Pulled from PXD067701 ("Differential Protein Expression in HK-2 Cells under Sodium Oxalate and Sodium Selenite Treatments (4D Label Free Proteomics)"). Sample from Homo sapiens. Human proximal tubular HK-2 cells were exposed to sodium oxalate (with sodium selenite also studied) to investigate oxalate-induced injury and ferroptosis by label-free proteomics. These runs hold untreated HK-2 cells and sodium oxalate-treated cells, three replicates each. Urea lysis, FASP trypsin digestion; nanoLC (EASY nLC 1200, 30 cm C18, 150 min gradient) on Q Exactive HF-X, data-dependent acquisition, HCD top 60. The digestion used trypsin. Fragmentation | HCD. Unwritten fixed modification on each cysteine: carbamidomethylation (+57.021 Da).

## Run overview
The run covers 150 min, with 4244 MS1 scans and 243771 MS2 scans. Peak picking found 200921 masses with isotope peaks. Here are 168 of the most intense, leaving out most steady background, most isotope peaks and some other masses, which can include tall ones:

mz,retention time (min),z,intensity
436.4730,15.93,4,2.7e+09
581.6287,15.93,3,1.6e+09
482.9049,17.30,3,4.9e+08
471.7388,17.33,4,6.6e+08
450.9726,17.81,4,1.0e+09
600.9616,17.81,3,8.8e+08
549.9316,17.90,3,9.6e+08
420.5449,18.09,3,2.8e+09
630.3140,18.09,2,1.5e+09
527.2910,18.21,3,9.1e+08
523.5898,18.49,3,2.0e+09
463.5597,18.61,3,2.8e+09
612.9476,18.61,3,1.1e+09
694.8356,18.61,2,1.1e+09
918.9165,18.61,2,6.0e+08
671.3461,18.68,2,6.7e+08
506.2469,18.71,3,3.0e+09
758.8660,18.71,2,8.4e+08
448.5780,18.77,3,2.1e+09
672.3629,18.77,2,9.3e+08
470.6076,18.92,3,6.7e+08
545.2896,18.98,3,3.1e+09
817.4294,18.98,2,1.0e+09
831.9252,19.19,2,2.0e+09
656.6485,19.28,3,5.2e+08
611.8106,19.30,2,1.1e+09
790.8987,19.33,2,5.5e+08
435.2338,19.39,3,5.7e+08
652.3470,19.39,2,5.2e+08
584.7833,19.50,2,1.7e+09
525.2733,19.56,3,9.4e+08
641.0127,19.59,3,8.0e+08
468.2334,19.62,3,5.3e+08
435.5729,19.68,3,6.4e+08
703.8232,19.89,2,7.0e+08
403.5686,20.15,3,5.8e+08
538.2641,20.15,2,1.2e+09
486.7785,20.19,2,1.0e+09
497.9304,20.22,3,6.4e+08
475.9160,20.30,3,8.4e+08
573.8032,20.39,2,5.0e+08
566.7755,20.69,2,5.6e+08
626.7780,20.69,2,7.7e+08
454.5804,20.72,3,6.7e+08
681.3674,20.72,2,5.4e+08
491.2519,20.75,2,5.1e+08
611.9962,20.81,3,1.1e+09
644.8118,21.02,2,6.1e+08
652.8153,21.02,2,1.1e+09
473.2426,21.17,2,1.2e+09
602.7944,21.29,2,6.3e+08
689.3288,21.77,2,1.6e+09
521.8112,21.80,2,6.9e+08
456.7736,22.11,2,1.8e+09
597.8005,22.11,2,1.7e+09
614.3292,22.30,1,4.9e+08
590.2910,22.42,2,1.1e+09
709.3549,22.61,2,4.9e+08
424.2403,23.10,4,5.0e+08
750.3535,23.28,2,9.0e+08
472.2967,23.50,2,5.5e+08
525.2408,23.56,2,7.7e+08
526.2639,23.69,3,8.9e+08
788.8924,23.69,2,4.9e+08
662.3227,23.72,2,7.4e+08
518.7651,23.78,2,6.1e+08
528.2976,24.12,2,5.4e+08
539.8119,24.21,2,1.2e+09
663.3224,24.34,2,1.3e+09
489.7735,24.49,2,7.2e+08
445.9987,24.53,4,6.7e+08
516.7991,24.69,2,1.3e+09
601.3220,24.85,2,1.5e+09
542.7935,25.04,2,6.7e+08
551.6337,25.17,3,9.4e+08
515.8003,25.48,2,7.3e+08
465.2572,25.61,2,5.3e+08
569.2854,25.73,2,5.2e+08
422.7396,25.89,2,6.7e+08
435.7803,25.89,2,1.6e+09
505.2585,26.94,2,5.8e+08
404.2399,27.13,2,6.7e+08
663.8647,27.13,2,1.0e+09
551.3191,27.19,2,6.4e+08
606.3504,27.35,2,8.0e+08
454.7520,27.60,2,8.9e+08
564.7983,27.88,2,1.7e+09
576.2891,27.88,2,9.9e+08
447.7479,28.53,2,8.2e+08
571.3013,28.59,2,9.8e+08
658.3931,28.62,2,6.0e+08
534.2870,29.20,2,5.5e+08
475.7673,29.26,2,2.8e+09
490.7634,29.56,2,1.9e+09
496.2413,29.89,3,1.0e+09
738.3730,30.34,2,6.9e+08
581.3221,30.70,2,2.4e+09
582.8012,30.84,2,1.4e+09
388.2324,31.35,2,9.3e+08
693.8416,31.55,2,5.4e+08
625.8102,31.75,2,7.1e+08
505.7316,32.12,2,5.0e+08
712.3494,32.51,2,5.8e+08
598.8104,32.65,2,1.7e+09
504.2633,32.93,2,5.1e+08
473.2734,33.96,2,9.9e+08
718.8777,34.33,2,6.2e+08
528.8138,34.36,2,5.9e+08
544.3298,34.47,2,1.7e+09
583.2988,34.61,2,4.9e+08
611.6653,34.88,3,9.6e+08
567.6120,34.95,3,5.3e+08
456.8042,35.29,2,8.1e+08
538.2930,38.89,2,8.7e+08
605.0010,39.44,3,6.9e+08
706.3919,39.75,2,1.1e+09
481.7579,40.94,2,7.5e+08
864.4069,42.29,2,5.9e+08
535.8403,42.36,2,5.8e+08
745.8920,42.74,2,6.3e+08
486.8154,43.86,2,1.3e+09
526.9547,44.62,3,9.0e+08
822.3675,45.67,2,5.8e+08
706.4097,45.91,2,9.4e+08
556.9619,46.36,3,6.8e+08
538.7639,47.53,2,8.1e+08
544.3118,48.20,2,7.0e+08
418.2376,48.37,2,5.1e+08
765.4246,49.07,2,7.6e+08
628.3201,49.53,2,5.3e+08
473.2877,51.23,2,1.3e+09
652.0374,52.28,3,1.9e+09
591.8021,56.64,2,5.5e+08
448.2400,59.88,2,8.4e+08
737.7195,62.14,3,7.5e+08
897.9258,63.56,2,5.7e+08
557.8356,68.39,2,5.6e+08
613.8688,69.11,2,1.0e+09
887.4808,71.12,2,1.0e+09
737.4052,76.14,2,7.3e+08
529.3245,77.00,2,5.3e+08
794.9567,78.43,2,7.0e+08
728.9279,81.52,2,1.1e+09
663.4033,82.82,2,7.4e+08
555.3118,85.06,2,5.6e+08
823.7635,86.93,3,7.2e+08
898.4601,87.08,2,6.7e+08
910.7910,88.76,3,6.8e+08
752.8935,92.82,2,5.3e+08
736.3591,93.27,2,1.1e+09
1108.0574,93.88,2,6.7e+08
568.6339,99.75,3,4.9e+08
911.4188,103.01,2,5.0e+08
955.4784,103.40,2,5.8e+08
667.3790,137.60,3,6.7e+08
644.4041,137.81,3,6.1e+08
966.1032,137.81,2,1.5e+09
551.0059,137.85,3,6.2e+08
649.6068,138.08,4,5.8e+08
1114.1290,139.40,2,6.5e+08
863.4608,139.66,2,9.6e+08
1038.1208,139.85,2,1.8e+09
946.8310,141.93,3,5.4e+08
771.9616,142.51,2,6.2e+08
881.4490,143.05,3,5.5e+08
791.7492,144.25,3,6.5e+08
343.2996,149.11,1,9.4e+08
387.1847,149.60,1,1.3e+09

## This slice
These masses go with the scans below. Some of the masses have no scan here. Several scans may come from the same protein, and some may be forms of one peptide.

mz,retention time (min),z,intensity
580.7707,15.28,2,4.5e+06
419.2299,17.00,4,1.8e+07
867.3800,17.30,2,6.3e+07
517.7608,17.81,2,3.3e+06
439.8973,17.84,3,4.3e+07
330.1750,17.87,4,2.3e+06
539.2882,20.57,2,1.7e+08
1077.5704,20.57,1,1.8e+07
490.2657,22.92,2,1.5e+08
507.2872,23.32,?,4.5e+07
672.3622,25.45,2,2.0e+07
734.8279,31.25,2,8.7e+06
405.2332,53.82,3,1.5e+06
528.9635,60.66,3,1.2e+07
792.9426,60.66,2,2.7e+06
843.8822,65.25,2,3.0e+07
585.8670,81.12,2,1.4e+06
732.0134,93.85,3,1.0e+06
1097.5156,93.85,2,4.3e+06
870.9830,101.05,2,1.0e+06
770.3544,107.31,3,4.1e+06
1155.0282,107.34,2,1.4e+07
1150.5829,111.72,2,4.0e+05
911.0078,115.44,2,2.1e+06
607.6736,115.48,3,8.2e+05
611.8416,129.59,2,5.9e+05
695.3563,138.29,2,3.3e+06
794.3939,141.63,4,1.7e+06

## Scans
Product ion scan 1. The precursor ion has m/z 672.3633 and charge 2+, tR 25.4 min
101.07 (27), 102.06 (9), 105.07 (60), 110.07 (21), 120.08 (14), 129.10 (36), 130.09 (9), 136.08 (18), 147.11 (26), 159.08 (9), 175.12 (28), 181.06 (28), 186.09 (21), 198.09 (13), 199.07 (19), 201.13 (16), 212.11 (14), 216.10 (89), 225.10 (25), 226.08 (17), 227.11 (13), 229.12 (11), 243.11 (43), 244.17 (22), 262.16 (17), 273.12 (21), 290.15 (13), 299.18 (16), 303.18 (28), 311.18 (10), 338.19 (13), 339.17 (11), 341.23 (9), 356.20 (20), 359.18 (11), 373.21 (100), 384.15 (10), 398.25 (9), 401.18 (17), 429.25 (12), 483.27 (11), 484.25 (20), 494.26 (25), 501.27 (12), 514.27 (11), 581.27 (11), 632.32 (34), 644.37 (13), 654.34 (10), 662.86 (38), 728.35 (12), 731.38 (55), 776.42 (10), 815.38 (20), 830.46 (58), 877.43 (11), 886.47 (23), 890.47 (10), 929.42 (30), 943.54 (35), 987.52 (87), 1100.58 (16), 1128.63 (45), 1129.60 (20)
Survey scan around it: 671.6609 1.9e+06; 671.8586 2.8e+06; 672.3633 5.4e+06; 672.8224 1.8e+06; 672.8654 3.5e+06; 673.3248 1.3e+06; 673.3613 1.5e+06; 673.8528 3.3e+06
Matched peaks: 101.07 (Imm-Q); 102.06 (Imm-E); 129.10 (y1-H2O+); 130.09 (y1-NH3+); 147.11 (y1+); 198.09 (b2-H2O+); 199.07 (b2-NH3+); 216.10 (b2+); 273.12 (b3+); 299.18 (int(GQL)); 359.18 (int(VMQ)); 373.21 (y3+); 384.15 (b4-NH3+); 398.25 (int(GQLV)); 401.18 (b4+); 483.27 (y4-H2O+); 484.25 (y4-NH3+); 501.27 (y4+); 514.27 (b5+); 632.32 (y5+); 731.38 (y6+); 830.46 (y7+); 943.54 (y8+); 1128.63 (y10+)
Hits:
1) SQGQLVVMQPEK (prob. 99%)
Source protein: Protein disulfide-isomerase A4 (PDIA4, P13667)

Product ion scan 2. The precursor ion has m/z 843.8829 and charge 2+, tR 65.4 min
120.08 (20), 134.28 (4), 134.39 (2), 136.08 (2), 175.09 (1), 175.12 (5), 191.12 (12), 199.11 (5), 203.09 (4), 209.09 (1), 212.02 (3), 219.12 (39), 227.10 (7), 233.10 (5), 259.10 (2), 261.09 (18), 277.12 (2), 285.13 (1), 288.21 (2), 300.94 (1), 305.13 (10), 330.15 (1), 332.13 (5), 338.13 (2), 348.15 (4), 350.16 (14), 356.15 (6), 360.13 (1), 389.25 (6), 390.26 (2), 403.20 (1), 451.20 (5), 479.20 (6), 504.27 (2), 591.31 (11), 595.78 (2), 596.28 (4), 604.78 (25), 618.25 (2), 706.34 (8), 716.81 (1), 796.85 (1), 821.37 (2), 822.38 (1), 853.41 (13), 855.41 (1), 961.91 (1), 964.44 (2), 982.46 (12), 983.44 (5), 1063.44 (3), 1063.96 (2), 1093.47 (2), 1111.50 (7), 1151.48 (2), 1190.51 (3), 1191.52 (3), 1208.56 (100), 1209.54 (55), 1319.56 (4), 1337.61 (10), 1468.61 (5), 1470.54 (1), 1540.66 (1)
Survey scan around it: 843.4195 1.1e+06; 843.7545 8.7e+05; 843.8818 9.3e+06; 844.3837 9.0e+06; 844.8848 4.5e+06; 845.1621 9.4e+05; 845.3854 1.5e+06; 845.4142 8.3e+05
Matched peaks: 120.08 (Imm-F); 175.09 (int(AM-CO)); 175.12 (y1+); 191.12 (a2+); 199.11 (int(EP-CO)); 203.09 (int(AM)); 209.09 (int(EP-H2O)); 219.12 (b2+); 227.10 (int(EP)); 233.10 (int(ME-CO)); 261.09 (int(ME)); 288.21 (y2+); 332.13 (int(AME)); 350.16 (b3+); 356.15 (int(EPE)); 389.25 (y3+); 451.20 (a4+); 479.20 (b4+); 504.27 (y4+); 591.31 (y5+); 595.78 (y10-H2O++); 596.28 (y10-H2O++ isotope); 604.78 (y10++); 618.25 (int(PEEFD)); 706.34 (y6+); 853.41 (y7+); 964.44 (y8-H2O+); 982.46 (y8+); 1093.47 (y9-H2O+); 1111.50 (y9+); 1191.52 (y10-NH3+); 1208.56 (y10+); 1319.56 (y11-H2O+); 1337.61 (y11+); 1468.61 (y12+)
Hits:
1) FAMEPEEFDSDTLR (prob. 99%)
Source protein: Protein disulfide-isomerase A4 (PDIA4, P13667)

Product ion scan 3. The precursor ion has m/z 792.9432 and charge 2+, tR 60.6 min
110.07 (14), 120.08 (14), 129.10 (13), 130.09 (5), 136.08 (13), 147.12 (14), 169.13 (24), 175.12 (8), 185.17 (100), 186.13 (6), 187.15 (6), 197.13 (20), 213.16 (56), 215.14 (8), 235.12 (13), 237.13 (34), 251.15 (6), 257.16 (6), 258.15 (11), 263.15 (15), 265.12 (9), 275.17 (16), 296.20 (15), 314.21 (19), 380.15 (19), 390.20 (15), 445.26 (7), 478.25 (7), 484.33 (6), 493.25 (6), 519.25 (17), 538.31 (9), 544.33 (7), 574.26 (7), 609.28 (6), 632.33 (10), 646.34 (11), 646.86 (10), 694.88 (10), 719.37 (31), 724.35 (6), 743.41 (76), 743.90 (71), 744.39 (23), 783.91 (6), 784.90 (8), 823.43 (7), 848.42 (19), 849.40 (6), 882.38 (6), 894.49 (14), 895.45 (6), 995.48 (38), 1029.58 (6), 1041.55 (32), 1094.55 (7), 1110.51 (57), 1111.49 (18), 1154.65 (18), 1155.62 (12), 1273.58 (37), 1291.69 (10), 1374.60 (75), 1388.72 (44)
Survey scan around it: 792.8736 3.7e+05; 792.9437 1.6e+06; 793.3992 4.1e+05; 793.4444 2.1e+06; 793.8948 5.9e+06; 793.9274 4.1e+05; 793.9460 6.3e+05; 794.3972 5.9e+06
Matched peaks: 110.07 (Imm-H); 120.08 (Imm-F); 136.08 (Imm-Y); 169.13 (a2+); 175.12 (y1+); 197.13 (b2+); 538.31 (y4+); 544.33 (b5+); 646.34 (y11++); 694.88 (y12++); 724.35 (y6+); 743.41 (y13++); 783.91 (parent-H2O++); 823.43 (y7+); 894.49 (y8+); 1041.55 (y9+); 1154.65 (y10+); 1291.69 (y11+); 1388.72 (y12+)
Hits:
1) VPPHLFAVADTVYR (prob. 99%)
Source protein: Unconventional myosin-Ic (MYO1C, O00159)

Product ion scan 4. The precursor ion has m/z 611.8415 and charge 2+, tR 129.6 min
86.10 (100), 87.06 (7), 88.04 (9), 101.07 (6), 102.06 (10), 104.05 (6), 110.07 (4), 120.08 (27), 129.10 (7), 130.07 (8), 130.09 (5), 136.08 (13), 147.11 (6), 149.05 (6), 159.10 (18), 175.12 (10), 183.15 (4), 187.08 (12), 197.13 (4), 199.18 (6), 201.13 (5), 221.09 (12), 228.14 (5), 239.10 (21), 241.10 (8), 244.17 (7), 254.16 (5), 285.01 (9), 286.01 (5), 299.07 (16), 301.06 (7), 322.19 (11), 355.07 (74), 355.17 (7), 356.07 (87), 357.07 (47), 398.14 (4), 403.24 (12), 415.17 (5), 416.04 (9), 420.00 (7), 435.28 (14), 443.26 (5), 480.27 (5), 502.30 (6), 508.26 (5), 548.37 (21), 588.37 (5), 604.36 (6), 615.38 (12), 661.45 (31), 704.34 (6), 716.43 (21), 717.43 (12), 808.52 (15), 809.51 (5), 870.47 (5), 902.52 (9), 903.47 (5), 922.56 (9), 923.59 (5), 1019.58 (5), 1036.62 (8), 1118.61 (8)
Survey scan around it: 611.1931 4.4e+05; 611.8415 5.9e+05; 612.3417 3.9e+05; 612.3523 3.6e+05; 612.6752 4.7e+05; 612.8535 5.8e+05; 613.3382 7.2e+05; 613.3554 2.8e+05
Matched peaks: 86.10 (Imm-L/I); 87.06 (Imm-N); 88.04 (a1+); 120.08 (Imm-F); 175.12 (y1+); 187.08 (b2+); 322.19 (y2+); 398.14 (b4-NH3+); 415.17 (b4+); 435.28 (y3+); 661.45 (y5+); 808.52 (y6+); 922.56 (y7+); 1019.58 (y8-NH3+)
Hits:
1) DANNFLILFR (prob. 95%)
Source protein: Calmodulin-regulated spectrin-associated protein 2 (CAMSAP2, Q08AD1)

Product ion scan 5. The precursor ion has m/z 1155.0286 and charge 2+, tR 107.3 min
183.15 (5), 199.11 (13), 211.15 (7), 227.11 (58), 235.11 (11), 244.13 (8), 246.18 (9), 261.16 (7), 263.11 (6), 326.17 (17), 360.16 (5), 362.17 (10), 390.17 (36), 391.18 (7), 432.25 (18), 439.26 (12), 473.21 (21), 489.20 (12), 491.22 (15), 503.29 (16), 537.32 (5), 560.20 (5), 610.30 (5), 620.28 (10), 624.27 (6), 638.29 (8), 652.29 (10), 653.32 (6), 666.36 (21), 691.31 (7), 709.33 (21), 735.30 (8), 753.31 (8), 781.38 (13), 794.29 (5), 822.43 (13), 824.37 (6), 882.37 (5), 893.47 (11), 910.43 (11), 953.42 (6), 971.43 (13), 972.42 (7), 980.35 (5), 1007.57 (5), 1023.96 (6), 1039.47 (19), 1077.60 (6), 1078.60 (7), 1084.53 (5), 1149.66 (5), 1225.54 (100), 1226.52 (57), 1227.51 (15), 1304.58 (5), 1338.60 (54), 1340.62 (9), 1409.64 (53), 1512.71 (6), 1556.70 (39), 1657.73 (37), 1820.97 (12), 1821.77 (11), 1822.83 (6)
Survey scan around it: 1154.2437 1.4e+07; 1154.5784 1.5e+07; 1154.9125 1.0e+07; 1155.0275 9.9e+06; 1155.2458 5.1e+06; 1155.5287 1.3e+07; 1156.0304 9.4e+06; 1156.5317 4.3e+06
Matched peaks: 199.11 (int(PE-CO)); 227.11 (int(PE)); 235.11 (a2+); 246.18 (y2+); 263.11 (b2+); 360.16 (b3+); 390.17 (int(PEY)); 432.25 (y4+); 489.20 (b4+); 491.22 (int(PEYT)); 503.29 (y5+); 638.29 (int(PEYTF)); 666.36 (y6+); 709.33 (int(PEYTFA)); 735.30 (b6-H2O+); 753.31 (b6+); 781.38 (y7+); 882.37 (b7-H2O+); 910.43 (y8+); 953.42 (b8-H2O+); 971.43 (b8+); 1023.96 (y18++); 1039.47 (y9+); 1084.53 (b9+); 1225.54 (y11+); 1338.60 (y12+); 1409.64 (y13+); 1556.70 (y14+); 1657.73 (y15+)
Hits:
1) DFPEYTFAIADEEDYAGEVK (prob. 99%)
Source protein: Protein disulfide-isomerase A4 (PDIA4, P13667)

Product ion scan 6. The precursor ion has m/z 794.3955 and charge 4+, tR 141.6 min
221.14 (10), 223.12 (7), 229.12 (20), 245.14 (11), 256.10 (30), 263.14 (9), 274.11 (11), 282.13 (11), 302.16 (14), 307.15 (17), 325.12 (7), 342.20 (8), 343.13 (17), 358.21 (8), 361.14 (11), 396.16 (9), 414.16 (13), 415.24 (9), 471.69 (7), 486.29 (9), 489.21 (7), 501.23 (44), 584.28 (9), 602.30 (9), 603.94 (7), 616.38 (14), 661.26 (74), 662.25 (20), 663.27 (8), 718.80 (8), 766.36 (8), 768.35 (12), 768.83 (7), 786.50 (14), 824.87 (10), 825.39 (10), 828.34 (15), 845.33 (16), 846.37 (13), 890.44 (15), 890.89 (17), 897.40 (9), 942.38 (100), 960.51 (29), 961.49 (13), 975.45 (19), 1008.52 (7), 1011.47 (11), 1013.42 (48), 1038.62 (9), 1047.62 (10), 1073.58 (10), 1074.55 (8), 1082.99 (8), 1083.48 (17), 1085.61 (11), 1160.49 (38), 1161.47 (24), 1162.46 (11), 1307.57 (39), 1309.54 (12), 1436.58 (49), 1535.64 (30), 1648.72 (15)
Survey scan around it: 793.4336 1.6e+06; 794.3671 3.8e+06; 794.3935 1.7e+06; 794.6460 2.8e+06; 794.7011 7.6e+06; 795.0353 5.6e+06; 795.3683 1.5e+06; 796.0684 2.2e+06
Matched peaks: none
Hits: unassigned

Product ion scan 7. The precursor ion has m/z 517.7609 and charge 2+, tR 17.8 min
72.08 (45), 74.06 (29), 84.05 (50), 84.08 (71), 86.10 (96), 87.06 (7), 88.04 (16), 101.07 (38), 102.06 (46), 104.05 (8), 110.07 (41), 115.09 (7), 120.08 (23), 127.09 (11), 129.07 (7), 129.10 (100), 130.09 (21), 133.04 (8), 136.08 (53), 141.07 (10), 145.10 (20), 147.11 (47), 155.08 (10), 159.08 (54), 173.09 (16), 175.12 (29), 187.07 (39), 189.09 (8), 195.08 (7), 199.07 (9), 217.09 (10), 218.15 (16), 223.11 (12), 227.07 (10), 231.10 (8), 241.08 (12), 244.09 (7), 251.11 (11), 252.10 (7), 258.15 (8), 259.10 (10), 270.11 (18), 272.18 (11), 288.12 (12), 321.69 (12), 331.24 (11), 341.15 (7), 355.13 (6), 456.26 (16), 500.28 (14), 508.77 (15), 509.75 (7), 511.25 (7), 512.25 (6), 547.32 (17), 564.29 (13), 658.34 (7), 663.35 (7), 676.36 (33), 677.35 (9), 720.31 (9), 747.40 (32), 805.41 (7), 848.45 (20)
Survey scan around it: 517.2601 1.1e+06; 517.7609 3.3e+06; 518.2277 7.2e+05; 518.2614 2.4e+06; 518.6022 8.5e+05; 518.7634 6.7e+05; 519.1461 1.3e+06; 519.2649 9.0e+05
Matched peaks: 74.06 (Imm-T); 84.05 (Imm-E-H2O); 84.08 (Imm-K-NH3); 86.10 (Imm-L/I); 88.04 (a1+); 102.06 (Imm-E); 129.10 (y1-H2O+); 130.09 (y1-NH3+); 147.11 (y1+); 159.08 (a2+); 187.07 (b2+); 218.15 (y2+); 270.11 (b3-H2O+); 288.12 (b3+); 331.24 (y3+); 341.15 (b4-H2O+); 547.32 (y5+); 676.36 (y6+); 747.40 (y7+); 848.45 (y8+)
Hits:
1) DATAETDLAK (prob. 99%)
Source protein: Protein disulfide-isomerase A4 (PDIA4, P13667)

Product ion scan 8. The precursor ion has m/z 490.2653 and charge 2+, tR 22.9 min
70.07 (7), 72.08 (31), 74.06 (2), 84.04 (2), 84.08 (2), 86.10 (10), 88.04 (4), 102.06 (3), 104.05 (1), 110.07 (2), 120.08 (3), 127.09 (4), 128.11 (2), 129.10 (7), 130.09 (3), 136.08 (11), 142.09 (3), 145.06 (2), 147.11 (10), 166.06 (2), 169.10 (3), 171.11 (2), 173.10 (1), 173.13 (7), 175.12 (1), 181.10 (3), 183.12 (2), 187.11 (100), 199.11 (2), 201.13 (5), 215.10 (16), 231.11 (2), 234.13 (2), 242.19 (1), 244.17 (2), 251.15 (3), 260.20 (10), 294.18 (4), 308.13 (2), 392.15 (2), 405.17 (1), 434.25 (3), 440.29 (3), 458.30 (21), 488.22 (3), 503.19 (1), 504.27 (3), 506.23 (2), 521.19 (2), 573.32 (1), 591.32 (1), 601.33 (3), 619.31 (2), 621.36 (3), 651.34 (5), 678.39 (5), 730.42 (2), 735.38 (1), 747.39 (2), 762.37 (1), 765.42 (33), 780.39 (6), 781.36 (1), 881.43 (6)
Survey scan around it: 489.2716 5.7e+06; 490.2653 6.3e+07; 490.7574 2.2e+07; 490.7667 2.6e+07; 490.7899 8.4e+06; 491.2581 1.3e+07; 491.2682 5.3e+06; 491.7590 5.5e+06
Matched peaks: 70.07 (Imm-P); 72.08 (Imm-V); 74.06 (Imm-T); 84.08 (Imm-K-NH3); 86.10 (Imm-L/I); 88.04 (a1+); 129.10 (y1-H2O+); 130.09 (y1-NH3+); 136.08 (Imm-Y); 145.06 (int(SG)); 147.11 (y1+); 171.11 (int(PT-CO)); 181.10 (int(PT-H2O)); 187.11 (a2+); 199.11 (int(PT)); 215.10 (b2+); 260.20 (y2+); 308.13 (int(SGY)); 440.29 (y4-H2O+); 458.30 (y4+); 621.36 (y5+); 678.39 (y6+); 765.42 (y7+)
Hits:
1) DVSGYPTIK (prob. 50%)
2) DVSGYPTLK (prob. 50%)
Source protein: Protein disulfide-isomerase A4 (PDIA4, P13667)

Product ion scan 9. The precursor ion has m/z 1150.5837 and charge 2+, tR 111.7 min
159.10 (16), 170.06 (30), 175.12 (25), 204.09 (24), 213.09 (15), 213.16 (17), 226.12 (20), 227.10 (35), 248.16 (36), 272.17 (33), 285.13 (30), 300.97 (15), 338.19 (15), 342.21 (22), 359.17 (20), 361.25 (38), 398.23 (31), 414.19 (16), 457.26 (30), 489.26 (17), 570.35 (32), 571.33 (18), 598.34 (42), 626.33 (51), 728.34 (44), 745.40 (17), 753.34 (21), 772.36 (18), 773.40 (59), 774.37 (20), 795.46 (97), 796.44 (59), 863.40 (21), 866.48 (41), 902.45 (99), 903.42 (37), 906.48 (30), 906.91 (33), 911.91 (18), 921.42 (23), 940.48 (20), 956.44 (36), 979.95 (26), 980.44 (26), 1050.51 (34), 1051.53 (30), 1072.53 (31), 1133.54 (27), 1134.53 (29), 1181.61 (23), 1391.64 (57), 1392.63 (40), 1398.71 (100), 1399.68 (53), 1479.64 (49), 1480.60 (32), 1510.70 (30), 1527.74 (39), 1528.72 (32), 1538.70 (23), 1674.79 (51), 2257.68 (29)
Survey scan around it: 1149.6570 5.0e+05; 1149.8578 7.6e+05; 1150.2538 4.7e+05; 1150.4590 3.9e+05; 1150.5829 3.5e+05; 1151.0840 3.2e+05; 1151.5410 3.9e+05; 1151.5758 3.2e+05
Matched peaks: 213.16 (b2+); 248.16 (y2+); 361.25 (y3+); 489.26 (b4+); 598.34 (a5+); 626.33 (b5+); 745.40 (y7-NH3+); 773.40 (b6+); 902.45 (b7+); 911.91 (b15-H2O++); 979.95 (y16++); 1391.64 (b11+); 1398.71 (y12+); 1510.70 (y13-NH3+); 1527.74 (y13+); 1538.70 (b12+); 1674.79 (y14+)
Hits:
1) VLEFHFEPNDYFTNSVLTK (prob. 99%)
Source protein: Nucleosome assembly protein 1-like 4 (NAP1L4, Q99733)

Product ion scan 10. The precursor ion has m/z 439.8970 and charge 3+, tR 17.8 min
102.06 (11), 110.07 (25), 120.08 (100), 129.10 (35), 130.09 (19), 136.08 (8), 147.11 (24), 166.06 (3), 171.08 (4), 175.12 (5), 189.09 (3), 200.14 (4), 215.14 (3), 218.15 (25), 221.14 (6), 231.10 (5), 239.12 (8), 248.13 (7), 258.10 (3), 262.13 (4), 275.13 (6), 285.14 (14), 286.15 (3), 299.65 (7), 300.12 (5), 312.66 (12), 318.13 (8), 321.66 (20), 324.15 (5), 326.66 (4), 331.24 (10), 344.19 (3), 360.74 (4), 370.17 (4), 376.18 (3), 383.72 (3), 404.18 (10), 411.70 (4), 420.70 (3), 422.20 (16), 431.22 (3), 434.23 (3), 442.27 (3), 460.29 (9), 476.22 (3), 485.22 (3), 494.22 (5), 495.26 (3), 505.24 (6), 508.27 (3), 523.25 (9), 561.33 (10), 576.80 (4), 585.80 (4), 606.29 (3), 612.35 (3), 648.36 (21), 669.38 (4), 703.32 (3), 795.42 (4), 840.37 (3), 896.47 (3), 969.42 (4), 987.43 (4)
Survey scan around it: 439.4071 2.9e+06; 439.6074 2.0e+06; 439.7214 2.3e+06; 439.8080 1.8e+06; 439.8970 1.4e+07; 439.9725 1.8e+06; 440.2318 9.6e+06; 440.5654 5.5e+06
Matched peaks: 102.06 (Imm-E); 110.07 (Imm-H); 120.08 (Imm-F); 129.10 (y1-H2O+); 130.09 (y1-NH3+); 147.11 (y1+); 200.14 (y2-H2O+); 218.15 (y2+); 231.10 (int(TE)); 239.12 (int(HT)); 262.13 (b4++); 275.13 (int(HH)); 285.14 (b2+); 318.13 (int(STE)); 326.66 (b5-H2O++); 331.24 (y3+); 370.17 (b6-H2O++); 420.70 (b7-H2O++); 422.20 (b3+); 442.27 (y4-H2O+); 460.29 (y4+); 485.22 (b8-H2O++); 494.22 (b8++); 505.24 (b4-H2O+); 508.27 (y9-H2O++); 523.25 (b4+); 561.33 (y5+); 576.80 (y10-H2O++); 585.80 (y10++); 648.36 (y6+); 795.42 (y7+); 896.47 (y8+); 969.42 (b8-H2O+); 987.43 (b8+)
Hits:
1) FHHTFSTEIAK (prob. 99%)
Source protein: Protein disulfide-isomerase A4 (PDIA4, P13667)

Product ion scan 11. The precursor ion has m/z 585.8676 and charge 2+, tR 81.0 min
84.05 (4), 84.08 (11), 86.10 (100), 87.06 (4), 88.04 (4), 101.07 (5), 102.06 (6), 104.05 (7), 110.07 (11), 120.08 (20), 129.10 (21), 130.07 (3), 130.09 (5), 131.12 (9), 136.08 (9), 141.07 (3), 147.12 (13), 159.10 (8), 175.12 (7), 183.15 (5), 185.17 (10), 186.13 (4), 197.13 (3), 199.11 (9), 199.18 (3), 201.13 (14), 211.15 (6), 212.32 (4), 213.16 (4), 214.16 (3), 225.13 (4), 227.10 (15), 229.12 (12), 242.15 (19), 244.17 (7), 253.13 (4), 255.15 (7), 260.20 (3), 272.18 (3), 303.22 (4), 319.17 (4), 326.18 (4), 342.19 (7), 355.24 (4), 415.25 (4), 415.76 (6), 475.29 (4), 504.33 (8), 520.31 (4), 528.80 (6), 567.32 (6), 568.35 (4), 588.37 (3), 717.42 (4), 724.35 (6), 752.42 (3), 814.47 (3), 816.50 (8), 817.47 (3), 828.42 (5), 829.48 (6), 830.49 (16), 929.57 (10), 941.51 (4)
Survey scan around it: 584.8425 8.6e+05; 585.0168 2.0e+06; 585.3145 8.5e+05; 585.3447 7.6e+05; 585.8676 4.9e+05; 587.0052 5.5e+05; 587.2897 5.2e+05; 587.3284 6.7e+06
Matched peaks: 84.05 (Imm-E-H2O); 84.08 (Imm-K-NH3); 86.10 (Imm-L/I); 101.07 (Imm-Q); 102.06 (Imm-E); 129.10 (y1-H2O+); 130.09 (y1-NH3+); 147.12 (y1+); 225.13 (b2-NH3+); 242.15 (b2+); 355.24 (b3+); 475.29 (y4+); 520.31 (y9-H2O++); 588.37 (y5+); 717.42 (y6+); 816.50 (y7+); 929.57 (y8+)
Hits:
1) LQLVEILQSK (prob. 99%)
Source protein: Unconventional myosin-Ic (MYO1C, O00159)

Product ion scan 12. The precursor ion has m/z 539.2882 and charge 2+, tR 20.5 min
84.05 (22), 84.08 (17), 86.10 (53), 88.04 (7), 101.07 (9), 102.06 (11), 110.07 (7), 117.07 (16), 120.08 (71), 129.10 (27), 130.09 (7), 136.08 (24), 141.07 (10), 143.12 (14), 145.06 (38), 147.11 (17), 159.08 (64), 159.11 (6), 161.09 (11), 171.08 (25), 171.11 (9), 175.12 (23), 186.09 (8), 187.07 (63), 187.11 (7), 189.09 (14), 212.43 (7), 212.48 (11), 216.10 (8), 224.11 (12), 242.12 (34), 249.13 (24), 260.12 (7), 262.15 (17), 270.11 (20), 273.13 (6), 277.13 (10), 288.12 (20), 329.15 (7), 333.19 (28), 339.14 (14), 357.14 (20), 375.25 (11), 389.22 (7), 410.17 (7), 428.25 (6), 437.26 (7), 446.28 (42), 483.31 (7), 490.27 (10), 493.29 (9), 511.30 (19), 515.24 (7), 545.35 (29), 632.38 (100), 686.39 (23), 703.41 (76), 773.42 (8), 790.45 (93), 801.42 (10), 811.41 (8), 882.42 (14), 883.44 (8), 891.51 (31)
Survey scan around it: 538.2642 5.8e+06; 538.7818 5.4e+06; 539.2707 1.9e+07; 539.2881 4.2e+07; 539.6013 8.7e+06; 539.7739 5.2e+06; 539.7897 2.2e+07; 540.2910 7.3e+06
Matched peaks: 86.10 (Imm-L/I); 88.04 (a1+); 159.08 (a2+); 161.09 (int(TS-CO)); 171.08 (int(TS-H2O)); 175.12 (y1+); 187.07 (b2+); 187.11 (int(SV)); 189.09 (int(TS)); 260.12 (a3+); 262.15 (y2+); 270.11 (b3-H2O+); 288.12 (b3+); 333.19 (y3+); 357.14 (b4-H2O+); 446.28 (y4+); 632.38 (y6+); 686.39 (y7-NH3+); 703.41 (y7+); 773.42 (y8-NH3+); 790.45 (y8+); 891.51 (y9+)
Hits:
1) DATSASVLASR (prob. 99%)
Source protein: Protein disulfide-isomerase A4 (PDIA4, P13667)

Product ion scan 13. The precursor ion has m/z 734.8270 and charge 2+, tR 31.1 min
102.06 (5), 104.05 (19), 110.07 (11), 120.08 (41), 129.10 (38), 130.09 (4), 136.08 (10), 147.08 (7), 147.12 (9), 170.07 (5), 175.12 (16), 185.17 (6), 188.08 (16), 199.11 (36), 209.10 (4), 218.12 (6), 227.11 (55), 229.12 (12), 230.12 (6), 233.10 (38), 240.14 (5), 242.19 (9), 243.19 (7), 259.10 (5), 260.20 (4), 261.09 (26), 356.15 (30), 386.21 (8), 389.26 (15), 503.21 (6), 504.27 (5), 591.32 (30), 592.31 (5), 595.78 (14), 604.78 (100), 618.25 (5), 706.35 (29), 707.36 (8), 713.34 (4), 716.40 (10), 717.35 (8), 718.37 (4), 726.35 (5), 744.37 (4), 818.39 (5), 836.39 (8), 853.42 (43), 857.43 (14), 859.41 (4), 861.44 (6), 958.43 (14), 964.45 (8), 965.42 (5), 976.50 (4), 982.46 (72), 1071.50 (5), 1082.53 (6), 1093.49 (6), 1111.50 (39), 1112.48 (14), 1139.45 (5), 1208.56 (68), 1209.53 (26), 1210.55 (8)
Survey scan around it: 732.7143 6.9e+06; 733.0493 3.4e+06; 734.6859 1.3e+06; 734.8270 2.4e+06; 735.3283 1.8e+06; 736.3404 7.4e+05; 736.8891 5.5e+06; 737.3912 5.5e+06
Compared with scan 2, this peptide measures about 218.11 Da lighter. Shared peaks include scan 2's y3+, y5+, y6+, y7+, y8+, y9+, y10+ and y10++. Shifted by that mass: that scan's b4+ to 261.09 (b2+ here).
Matched peaks: 102.06 (Imm-E); 104.05 (Imm-M); 120.08 (Imm-F); 175.12 (y1+); 199.11 (int(EP-CO)); 227.11 (int(EP)); 233.10 (a2+); 261.09 (b2+); 356.15 (int(EPE)); 389.26 (y3+); 591.32 (y5+); 595.78 (y10-H2O++); 604.78 (y10++); 618.25 (int(PEEFD)); 706.35 (y6+); 836.39 (y7-NH3+); 853.42 (y7+); 964.45 (y8-H2O+); 965.42 (y8-NH3+); 982.46 (y8+); 1093.49 (y9-H2O+); 1111.50 (y9+); 1208.56 (y10+)
Hits:
1) MEPEEFDSDTLR (prob. 99%)
Source protein: Protein disulfide-isomerase A4 (PDIA4, P13667)

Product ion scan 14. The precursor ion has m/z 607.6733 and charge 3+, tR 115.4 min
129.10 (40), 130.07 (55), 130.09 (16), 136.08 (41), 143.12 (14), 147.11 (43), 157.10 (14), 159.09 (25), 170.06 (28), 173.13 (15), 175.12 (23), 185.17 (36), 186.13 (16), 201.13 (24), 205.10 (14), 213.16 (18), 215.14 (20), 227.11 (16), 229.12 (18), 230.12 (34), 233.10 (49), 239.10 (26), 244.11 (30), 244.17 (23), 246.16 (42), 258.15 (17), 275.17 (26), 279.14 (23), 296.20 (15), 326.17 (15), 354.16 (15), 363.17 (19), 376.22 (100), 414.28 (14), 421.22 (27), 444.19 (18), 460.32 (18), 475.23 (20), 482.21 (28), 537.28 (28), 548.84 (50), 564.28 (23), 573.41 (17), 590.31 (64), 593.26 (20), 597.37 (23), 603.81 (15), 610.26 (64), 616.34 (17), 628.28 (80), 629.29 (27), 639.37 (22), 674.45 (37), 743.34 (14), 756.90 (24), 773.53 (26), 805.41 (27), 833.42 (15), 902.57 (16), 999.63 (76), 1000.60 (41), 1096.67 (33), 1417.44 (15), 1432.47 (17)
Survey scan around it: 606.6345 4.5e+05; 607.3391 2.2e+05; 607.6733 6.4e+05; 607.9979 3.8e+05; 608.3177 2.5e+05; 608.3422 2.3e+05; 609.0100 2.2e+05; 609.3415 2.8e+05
Matched peaks: 129.10 (y1-H2O+); 130.09 (y1-NH3+); 147.11 (y1+); 159.09 (Imm-W); 460.32 (y4+); 548.84 (y10++); 573.41 (y5+); 597.37 (y11++); 610.26 (b5-H2O+); 628.28 (b5+); 639.37 (y12-NH3++); 674.45 (y6+); 773.53 (y7+); 902.57 (y8+); 999.63 (y9+); 1096.67 (y10+)
Hits:
1) QPDWTPPPEVTLVLTK (prob. 90%)
Source protein: Protein disulfide-isomerase A4 (PDIA4, P13667)

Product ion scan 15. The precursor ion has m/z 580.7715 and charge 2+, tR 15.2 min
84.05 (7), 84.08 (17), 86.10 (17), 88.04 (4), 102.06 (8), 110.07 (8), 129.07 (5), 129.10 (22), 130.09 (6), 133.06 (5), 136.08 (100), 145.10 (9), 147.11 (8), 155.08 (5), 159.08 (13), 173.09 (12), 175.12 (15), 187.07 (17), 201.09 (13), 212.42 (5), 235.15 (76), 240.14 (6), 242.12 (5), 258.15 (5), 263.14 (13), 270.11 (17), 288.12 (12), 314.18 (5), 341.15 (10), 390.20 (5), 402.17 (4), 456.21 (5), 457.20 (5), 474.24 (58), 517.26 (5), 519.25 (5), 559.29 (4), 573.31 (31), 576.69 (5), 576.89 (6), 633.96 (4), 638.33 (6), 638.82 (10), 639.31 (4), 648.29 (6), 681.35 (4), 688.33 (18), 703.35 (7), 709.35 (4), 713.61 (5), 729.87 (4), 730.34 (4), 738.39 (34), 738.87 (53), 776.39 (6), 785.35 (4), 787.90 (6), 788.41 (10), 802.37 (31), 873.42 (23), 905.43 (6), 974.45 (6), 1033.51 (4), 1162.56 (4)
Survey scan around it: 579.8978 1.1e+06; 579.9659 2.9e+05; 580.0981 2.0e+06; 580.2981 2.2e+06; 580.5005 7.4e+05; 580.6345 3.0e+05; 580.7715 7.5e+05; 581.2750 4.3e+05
Matched peaks: 88.04 (a1+); 159.08 (a2+); 175.12 (y1+); 187.07 (b2+); 270.11 (b3-H2O+); 288.12 (b3+); 341.15 (b4-H2O+); 457.20 (y4-NH3+); 474.24 (y4+); 573.31 (y5+); 688.33 (y6+); 785.35 (y7-NH3+); 802.37 (y7+); 873.42 (y8+); 974.45 (y9+)
Hits:
1) DATANDVPSDR (prob. 99%)
Source protein: Protein disulfide-isomerase A4 (PDIA4, P13667)

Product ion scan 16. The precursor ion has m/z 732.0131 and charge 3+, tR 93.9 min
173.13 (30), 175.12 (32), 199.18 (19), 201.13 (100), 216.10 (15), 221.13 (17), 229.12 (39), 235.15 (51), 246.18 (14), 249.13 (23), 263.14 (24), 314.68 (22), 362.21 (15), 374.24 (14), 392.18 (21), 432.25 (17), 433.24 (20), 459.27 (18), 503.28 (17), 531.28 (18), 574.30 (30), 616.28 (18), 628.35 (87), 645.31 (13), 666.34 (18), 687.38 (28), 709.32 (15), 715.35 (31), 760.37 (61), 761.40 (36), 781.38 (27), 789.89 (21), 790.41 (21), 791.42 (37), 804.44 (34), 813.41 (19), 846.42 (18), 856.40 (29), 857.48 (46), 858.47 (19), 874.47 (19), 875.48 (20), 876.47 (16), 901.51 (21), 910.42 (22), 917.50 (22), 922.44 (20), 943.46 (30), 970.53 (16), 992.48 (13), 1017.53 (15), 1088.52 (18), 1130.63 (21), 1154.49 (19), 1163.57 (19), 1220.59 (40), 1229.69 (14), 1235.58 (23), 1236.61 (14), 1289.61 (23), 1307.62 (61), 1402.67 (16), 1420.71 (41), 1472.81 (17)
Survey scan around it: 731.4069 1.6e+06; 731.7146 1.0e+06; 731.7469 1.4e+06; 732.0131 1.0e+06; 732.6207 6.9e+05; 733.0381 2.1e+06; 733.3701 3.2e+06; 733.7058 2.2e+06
Relative to scan 5, the neutral mass is about 115.03 Da lighter. Shared peaks include that scan's y2+, y4+, y5+, y7+ and y8+. Moved by the same mass: that scan's b8+ to 856.40 (b7+ here).
Matched peaks: 246.18 (y2+); 432.25 (y4+); 503.28 (y5+); 666.34 (y6+); 781.38 (y7+); 856.40 (b7+); 910.42 (y8+); 1154.49 (y10+)
Hits:
1) FPEYTFAIADEEDYAGEVK (prob. 90%)
Source protein: Protein disulfide-isomerase A4 (PDIA4, P13667)

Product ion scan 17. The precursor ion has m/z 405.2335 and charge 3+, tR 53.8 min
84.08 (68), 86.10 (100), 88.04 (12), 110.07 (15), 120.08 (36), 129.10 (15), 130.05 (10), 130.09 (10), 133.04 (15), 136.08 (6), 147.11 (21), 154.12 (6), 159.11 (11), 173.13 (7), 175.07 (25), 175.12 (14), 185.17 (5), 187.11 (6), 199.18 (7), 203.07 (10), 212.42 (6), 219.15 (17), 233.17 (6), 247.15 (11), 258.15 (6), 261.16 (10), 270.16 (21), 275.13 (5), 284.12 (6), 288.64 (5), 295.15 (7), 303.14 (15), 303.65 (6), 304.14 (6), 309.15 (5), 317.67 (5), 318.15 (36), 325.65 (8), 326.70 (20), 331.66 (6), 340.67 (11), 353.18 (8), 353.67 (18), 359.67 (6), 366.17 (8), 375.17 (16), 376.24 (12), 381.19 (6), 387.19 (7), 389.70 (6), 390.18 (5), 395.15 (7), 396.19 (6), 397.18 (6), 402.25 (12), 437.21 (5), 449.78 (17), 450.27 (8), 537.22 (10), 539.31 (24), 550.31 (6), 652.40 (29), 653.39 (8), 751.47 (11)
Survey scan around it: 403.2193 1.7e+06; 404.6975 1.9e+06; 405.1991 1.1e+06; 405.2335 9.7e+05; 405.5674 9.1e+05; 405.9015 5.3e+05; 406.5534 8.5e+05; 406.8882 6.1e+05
Matched peaks: 86.10 (Imm-L/I); 88.04 (a1+); 110.07 (Imm-H); 120.08 (Imm-F); 175.07 (a2+); 175.12 (y1+); 203.07 (b2+); 270.16 (y4++); 326.70 (y5++); 376.24 (y6++); 402.25 (y3+); 449.78 (y7++); 539.31 (y4+); 652.40 (y5+); 751.47 (y6+)
Hits:
1) DSLFVLHVQR (prob. 99%)
Source protein: Unconventional myosin-Ic (MYO1C, O00159)

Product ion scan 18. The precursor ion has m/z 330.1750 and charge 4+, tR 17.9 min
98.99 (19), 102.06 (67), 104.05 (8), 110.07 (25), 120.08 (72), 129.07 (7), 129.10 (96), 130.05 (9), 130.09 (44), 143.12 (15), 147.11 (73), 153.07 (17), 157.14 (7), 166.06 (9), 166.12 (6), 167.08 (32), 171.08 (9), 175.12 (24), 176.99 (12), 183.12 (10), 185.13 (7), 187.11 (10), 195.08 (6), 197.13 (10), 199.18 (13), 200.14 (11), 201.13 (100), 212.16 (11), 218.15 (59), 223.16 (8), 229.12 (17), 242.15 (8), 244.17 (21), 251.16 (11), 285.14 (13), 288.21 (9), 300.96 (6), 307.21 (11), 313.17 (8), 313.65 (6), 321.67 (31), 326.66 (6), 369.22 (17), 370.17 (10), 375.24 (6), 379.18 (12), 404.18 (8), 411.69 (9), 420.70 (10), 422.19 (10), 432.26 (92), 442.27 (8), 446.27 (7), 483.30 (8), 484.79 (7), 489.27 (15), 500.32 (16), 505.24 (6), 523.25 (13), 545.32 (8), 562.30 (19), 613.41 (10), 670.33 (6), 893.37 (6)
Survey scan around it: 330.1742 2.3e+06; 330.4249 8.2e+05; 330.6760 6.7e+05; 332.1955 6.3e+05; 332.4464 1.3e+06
The same neutral mass as scan 10, at another charge and at about the same time. Shared peaks include that scan's b2+, b4+, y1+ and y2+.
Matched peaks: 102.06 (Imm-E); 110.07 (Imm-H); 120.08 (Imm-F); 129.10 (y1-H2O+); 130.09 (y1-NH3+); 147.11 (y1+); 166.12 (y3++); 200.14 (y2-H2O+); 201.13 (y2-NH3+); 218.15 (y2+); 285.14 (b2+); 326.66 (b5-H2O++); 370.17 (b6-H2O++); 379.18 (b6++); 420.70 (b7-H2O++); 442.27 (y4-H2O+); 523.25 (b4+)
Hits:
1) FHHTFSTEIAK (prob. 99%)
Source protein: Protein disulfide-isomerase A4 (PDIA4, P13667)

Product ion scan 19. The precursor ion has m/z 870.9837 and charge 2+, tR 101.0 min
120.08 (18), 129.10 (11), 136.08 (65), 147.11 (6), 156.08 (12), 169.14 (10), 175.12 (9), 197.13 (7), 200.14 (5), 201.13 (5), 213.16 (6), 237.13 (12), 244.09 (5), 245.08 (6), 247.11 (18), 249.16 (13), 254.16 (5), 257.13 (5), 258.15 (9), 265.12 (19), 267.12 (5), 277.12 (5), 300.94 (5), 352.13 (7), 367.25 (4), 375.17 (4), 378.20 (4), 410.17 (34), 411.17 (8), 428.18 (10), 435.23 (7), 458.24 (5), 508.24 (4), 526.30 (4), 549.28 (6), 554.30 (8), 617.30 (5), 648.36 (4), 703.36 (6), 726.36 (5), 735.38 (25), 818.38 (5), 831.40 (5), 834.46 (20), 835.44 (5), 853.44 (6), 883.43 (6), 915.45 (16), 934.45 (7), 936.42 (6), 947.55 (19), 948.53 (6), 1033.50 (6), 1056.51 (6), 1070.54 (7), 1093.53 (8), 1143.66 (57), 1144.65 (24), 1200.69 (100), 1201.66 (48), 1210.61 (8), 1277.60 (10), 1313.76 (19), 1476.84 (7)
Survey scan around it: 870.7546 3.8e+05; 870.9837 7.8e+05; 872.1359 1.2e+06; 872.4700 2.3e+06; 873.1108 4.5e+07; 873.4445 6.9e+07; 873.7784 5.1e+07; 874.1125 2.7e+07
Matched peaks: 136.08 (Imm-Y); 169.14 (int(PV-CO)); 175.12 (y1+); 197.13 (int(PV)); 213.16 (int(VL)); 237.13 (a2+); 247.11 (b2-H2O+); 265.12 (b2+); 375.17 (int(NPY)); 378.20 (int(TYI)); 410.17 (b3-H2O+); 428.18 (b3+); 435.23 (y3+); 549.28 (y4+); 648.36 (y5+); 735.38 (y6+); 834.46 (y7+); 947.55 (y8+); 1143.66 (y10+); 1200.69 (y11+); 1313.76 (y12+); 1476.84 (y13+)
Hits:
1) YTYIGPVLVSVNPYR (prob. 99%)
Source protein: Unconventional myosin-Ic (MYO1C, O00159)

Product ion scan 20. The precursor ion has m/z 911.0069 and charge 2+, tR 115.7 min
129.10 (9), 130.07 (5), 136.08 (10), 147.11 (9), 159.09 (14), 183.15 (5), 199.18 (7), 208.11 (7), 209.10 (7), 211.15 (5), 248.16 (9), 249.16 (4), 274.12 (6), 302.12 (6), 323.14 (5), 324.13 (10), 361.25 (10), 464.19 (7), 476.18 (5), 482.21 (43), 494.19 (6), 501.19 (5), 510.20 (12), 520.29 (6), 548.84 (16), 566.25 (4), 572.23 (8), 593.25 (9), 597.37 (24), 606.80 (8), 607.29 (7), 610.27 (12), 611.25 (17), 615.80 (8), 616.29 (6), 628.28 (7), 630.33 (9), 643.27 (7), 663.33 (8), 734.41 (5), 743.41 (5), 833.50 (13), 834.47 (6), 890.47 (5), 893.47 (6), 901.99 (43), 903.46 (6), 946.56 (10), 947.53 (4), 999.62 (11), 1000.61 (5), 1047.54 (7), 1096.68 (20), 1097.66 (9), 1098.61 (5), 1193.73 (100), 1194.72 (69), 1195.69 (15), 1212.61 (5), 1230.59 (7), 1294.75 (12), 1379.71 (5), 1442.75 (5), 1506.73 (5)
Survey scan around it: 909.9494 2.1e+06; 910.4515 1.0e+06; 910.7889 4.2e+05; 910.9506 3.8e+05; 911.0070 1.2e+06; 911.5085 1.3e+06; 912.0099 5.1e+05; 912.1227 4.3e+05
The same neutral mass as scan 14, at another charge and at about the same time. Recurring here: that scan's b5+, y1+, y9+, y10+, y10++ and y11++.
Matched peaks: 129.10 (y1-H2O+); 147.11 (y1+); 159.09 (Imm-W); 208.11 (b2-H2O+); 209.10 (b2-NH3+); 248.16 (y2+); 323.14 (b3-H2O+); 324.13 (b3-NH3+); 361.25 (y3+); 510.20 (b4-NH3+); 548.84 (y10++); 597.37 (y11++); 610.27 (b5-H2O+); 611.25 (b5-NH3+); 628.28 (b5+); 901.99 (parent-H2O++); 999.62 (y9+); 1096.68 (y10+); 1193.73 (y11+); 1230.59 (b11-H2O+); 1294.75 (y12+); 1442.75 (b13-H2O+)
Hits:
1) QPDWTPPPEVTLVLTK (prob. 90%)
Source protein: Protein disulfide-isomerase A4 (PDIA4, P13667)

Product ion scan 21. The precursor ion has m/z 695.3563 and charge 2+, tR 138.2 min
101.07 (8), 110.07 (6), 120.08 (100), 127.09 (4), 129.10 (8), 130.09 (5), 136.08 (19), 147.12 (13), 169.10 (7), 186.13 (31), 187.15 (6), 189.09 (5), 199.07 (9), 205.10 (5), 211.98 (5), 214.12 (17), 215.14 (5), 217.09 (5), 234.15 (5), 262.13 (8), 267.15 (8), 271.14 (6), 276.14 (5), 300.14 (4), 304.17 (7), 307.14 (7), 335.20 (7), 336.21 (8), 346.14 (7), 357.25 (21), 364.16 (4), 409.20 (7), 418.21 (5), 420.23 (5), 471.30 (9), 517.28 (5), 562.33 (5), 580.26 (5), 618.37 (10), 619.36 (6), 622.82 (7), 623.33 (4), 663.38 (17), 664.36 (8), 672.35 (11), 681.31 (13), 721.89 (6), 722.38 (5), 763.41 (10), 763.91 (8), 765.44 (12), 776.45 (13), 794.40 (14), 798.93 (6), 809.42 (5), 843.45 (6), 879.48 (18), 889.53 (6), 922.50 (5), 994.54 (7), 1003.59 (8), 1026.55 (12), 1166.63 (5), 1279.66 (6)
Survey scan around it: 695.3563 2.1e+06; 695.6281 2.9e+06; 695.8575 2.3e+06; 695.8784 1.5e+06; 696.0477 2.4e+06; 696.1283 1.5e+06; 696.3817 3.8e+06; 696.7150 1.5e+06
Matched peaks: 120.08 (Imm-F); 129.10 (y1-H2O+); 130.09 (y1-NH3+); 147.12 (y1+); 189.09 (a2+); 199.07 (b2-H2O+); 217.09 (b2+); 346.14 (b3-H2O+); 357.25 (y3+); 364.16 (b3+); 471.30 (y4+); 618.37 (y5+); 765.44 (y6+); 879.48 (y7+); 1026.55 (y8+)
Hits:
1) ESFFNFFNPLK (prob. 99%)
Source protein: Nucleosome assembly protein 1-like 4 (NAP1L4, Q99733)

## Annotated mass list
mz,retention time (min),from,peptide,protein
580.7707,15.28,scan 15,DATANDVPSDR,PDIA4
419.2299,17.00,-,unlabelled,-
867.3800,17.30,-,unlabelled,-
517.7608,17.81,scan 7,DATAETDLAK,PDIA4
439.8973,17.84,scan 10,FHHTFSTEIAK,PDIA4
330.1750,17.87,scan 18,FHHTFSTEIAK,PDIA4
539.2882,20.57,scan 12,DATSASVLASR,PDIA4
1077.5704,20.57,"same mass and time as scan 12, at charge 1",DATSASVLASR,PDIA4
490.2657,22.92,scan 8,DVSGYPTIK (I or L uncertain),PDIA4
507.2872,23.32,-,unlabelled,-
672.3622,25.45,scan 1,SQGQLVVMQPEK,PDIA4
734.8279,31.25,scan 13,MEPEEFDSDTLR,PDIA4
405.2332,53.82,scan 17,DSLFVLHVQR,MYO1C
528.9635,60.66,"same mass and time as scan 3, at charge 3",VPPHLFAVADTVYR,MYO1C
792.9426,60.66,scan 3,VPPHLFAVADTVYR,MYO1C
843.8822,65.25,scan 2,FAMEPEEFDSDTLR,PDIA4
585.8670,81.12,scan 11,LQLVEILQSK,MYO1C
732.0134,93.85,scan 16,FPEYTFAIADEEDYAGEVK,PDIA4
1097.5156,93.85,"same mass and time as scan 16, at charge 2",FPEYTFAIADEEDYAGEVK,PDIA4
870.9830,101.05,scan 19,YTYIGPVLVSVNPYR,MYO1C
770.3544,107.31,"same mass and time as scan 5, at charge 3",DFPEYTFAIADEEDYAGEVK,PDIA4
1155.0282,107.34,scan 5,DFPEYTFAIADEEDYAGEVK,PDIA4
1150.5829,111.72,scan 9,VLEFHFEPNDYFTNSVLTK,NAP1L4
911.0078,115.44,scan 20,QPDWTPPPEVTLVLTK,PDIA4
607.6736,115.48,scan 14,QPDWTPPPEVTLVLTK,PDIA4
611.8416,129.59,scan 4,DANNFLILFR,CAMSAP2
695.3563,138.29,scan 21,ESFFNFFNPLK,NAP1L4
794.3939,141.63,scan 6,unlabelled,-

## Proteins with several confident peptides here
- Scans 1, 2, 5, 7, 8, 10, 12, 13, 14, 15, 16, 18 and 20: 11 peptides of Protein disulfide-isomerase A4 (PDIA4, P13667). These scans cover residues 121-131, 133-141, 169-184, 236-245, 336-346, 351-362, 444-463, 486-499 and 584-594 of its 645 residues.
- Scans 3, 11, 17 and 19: 4 peptides of Unconventional myosin-Ic (MYO1C, O00159). These scans cover residues 77-91, 112-125, 609-618 and 974-983 of its 1063 residues.
- Scans 9 and 21: 2 peptides of Nucleosome assembly protein 1-like 4 (NAP1L4, Q99733). These scans cover residues 205-223 and 287-297 of its 375 residues.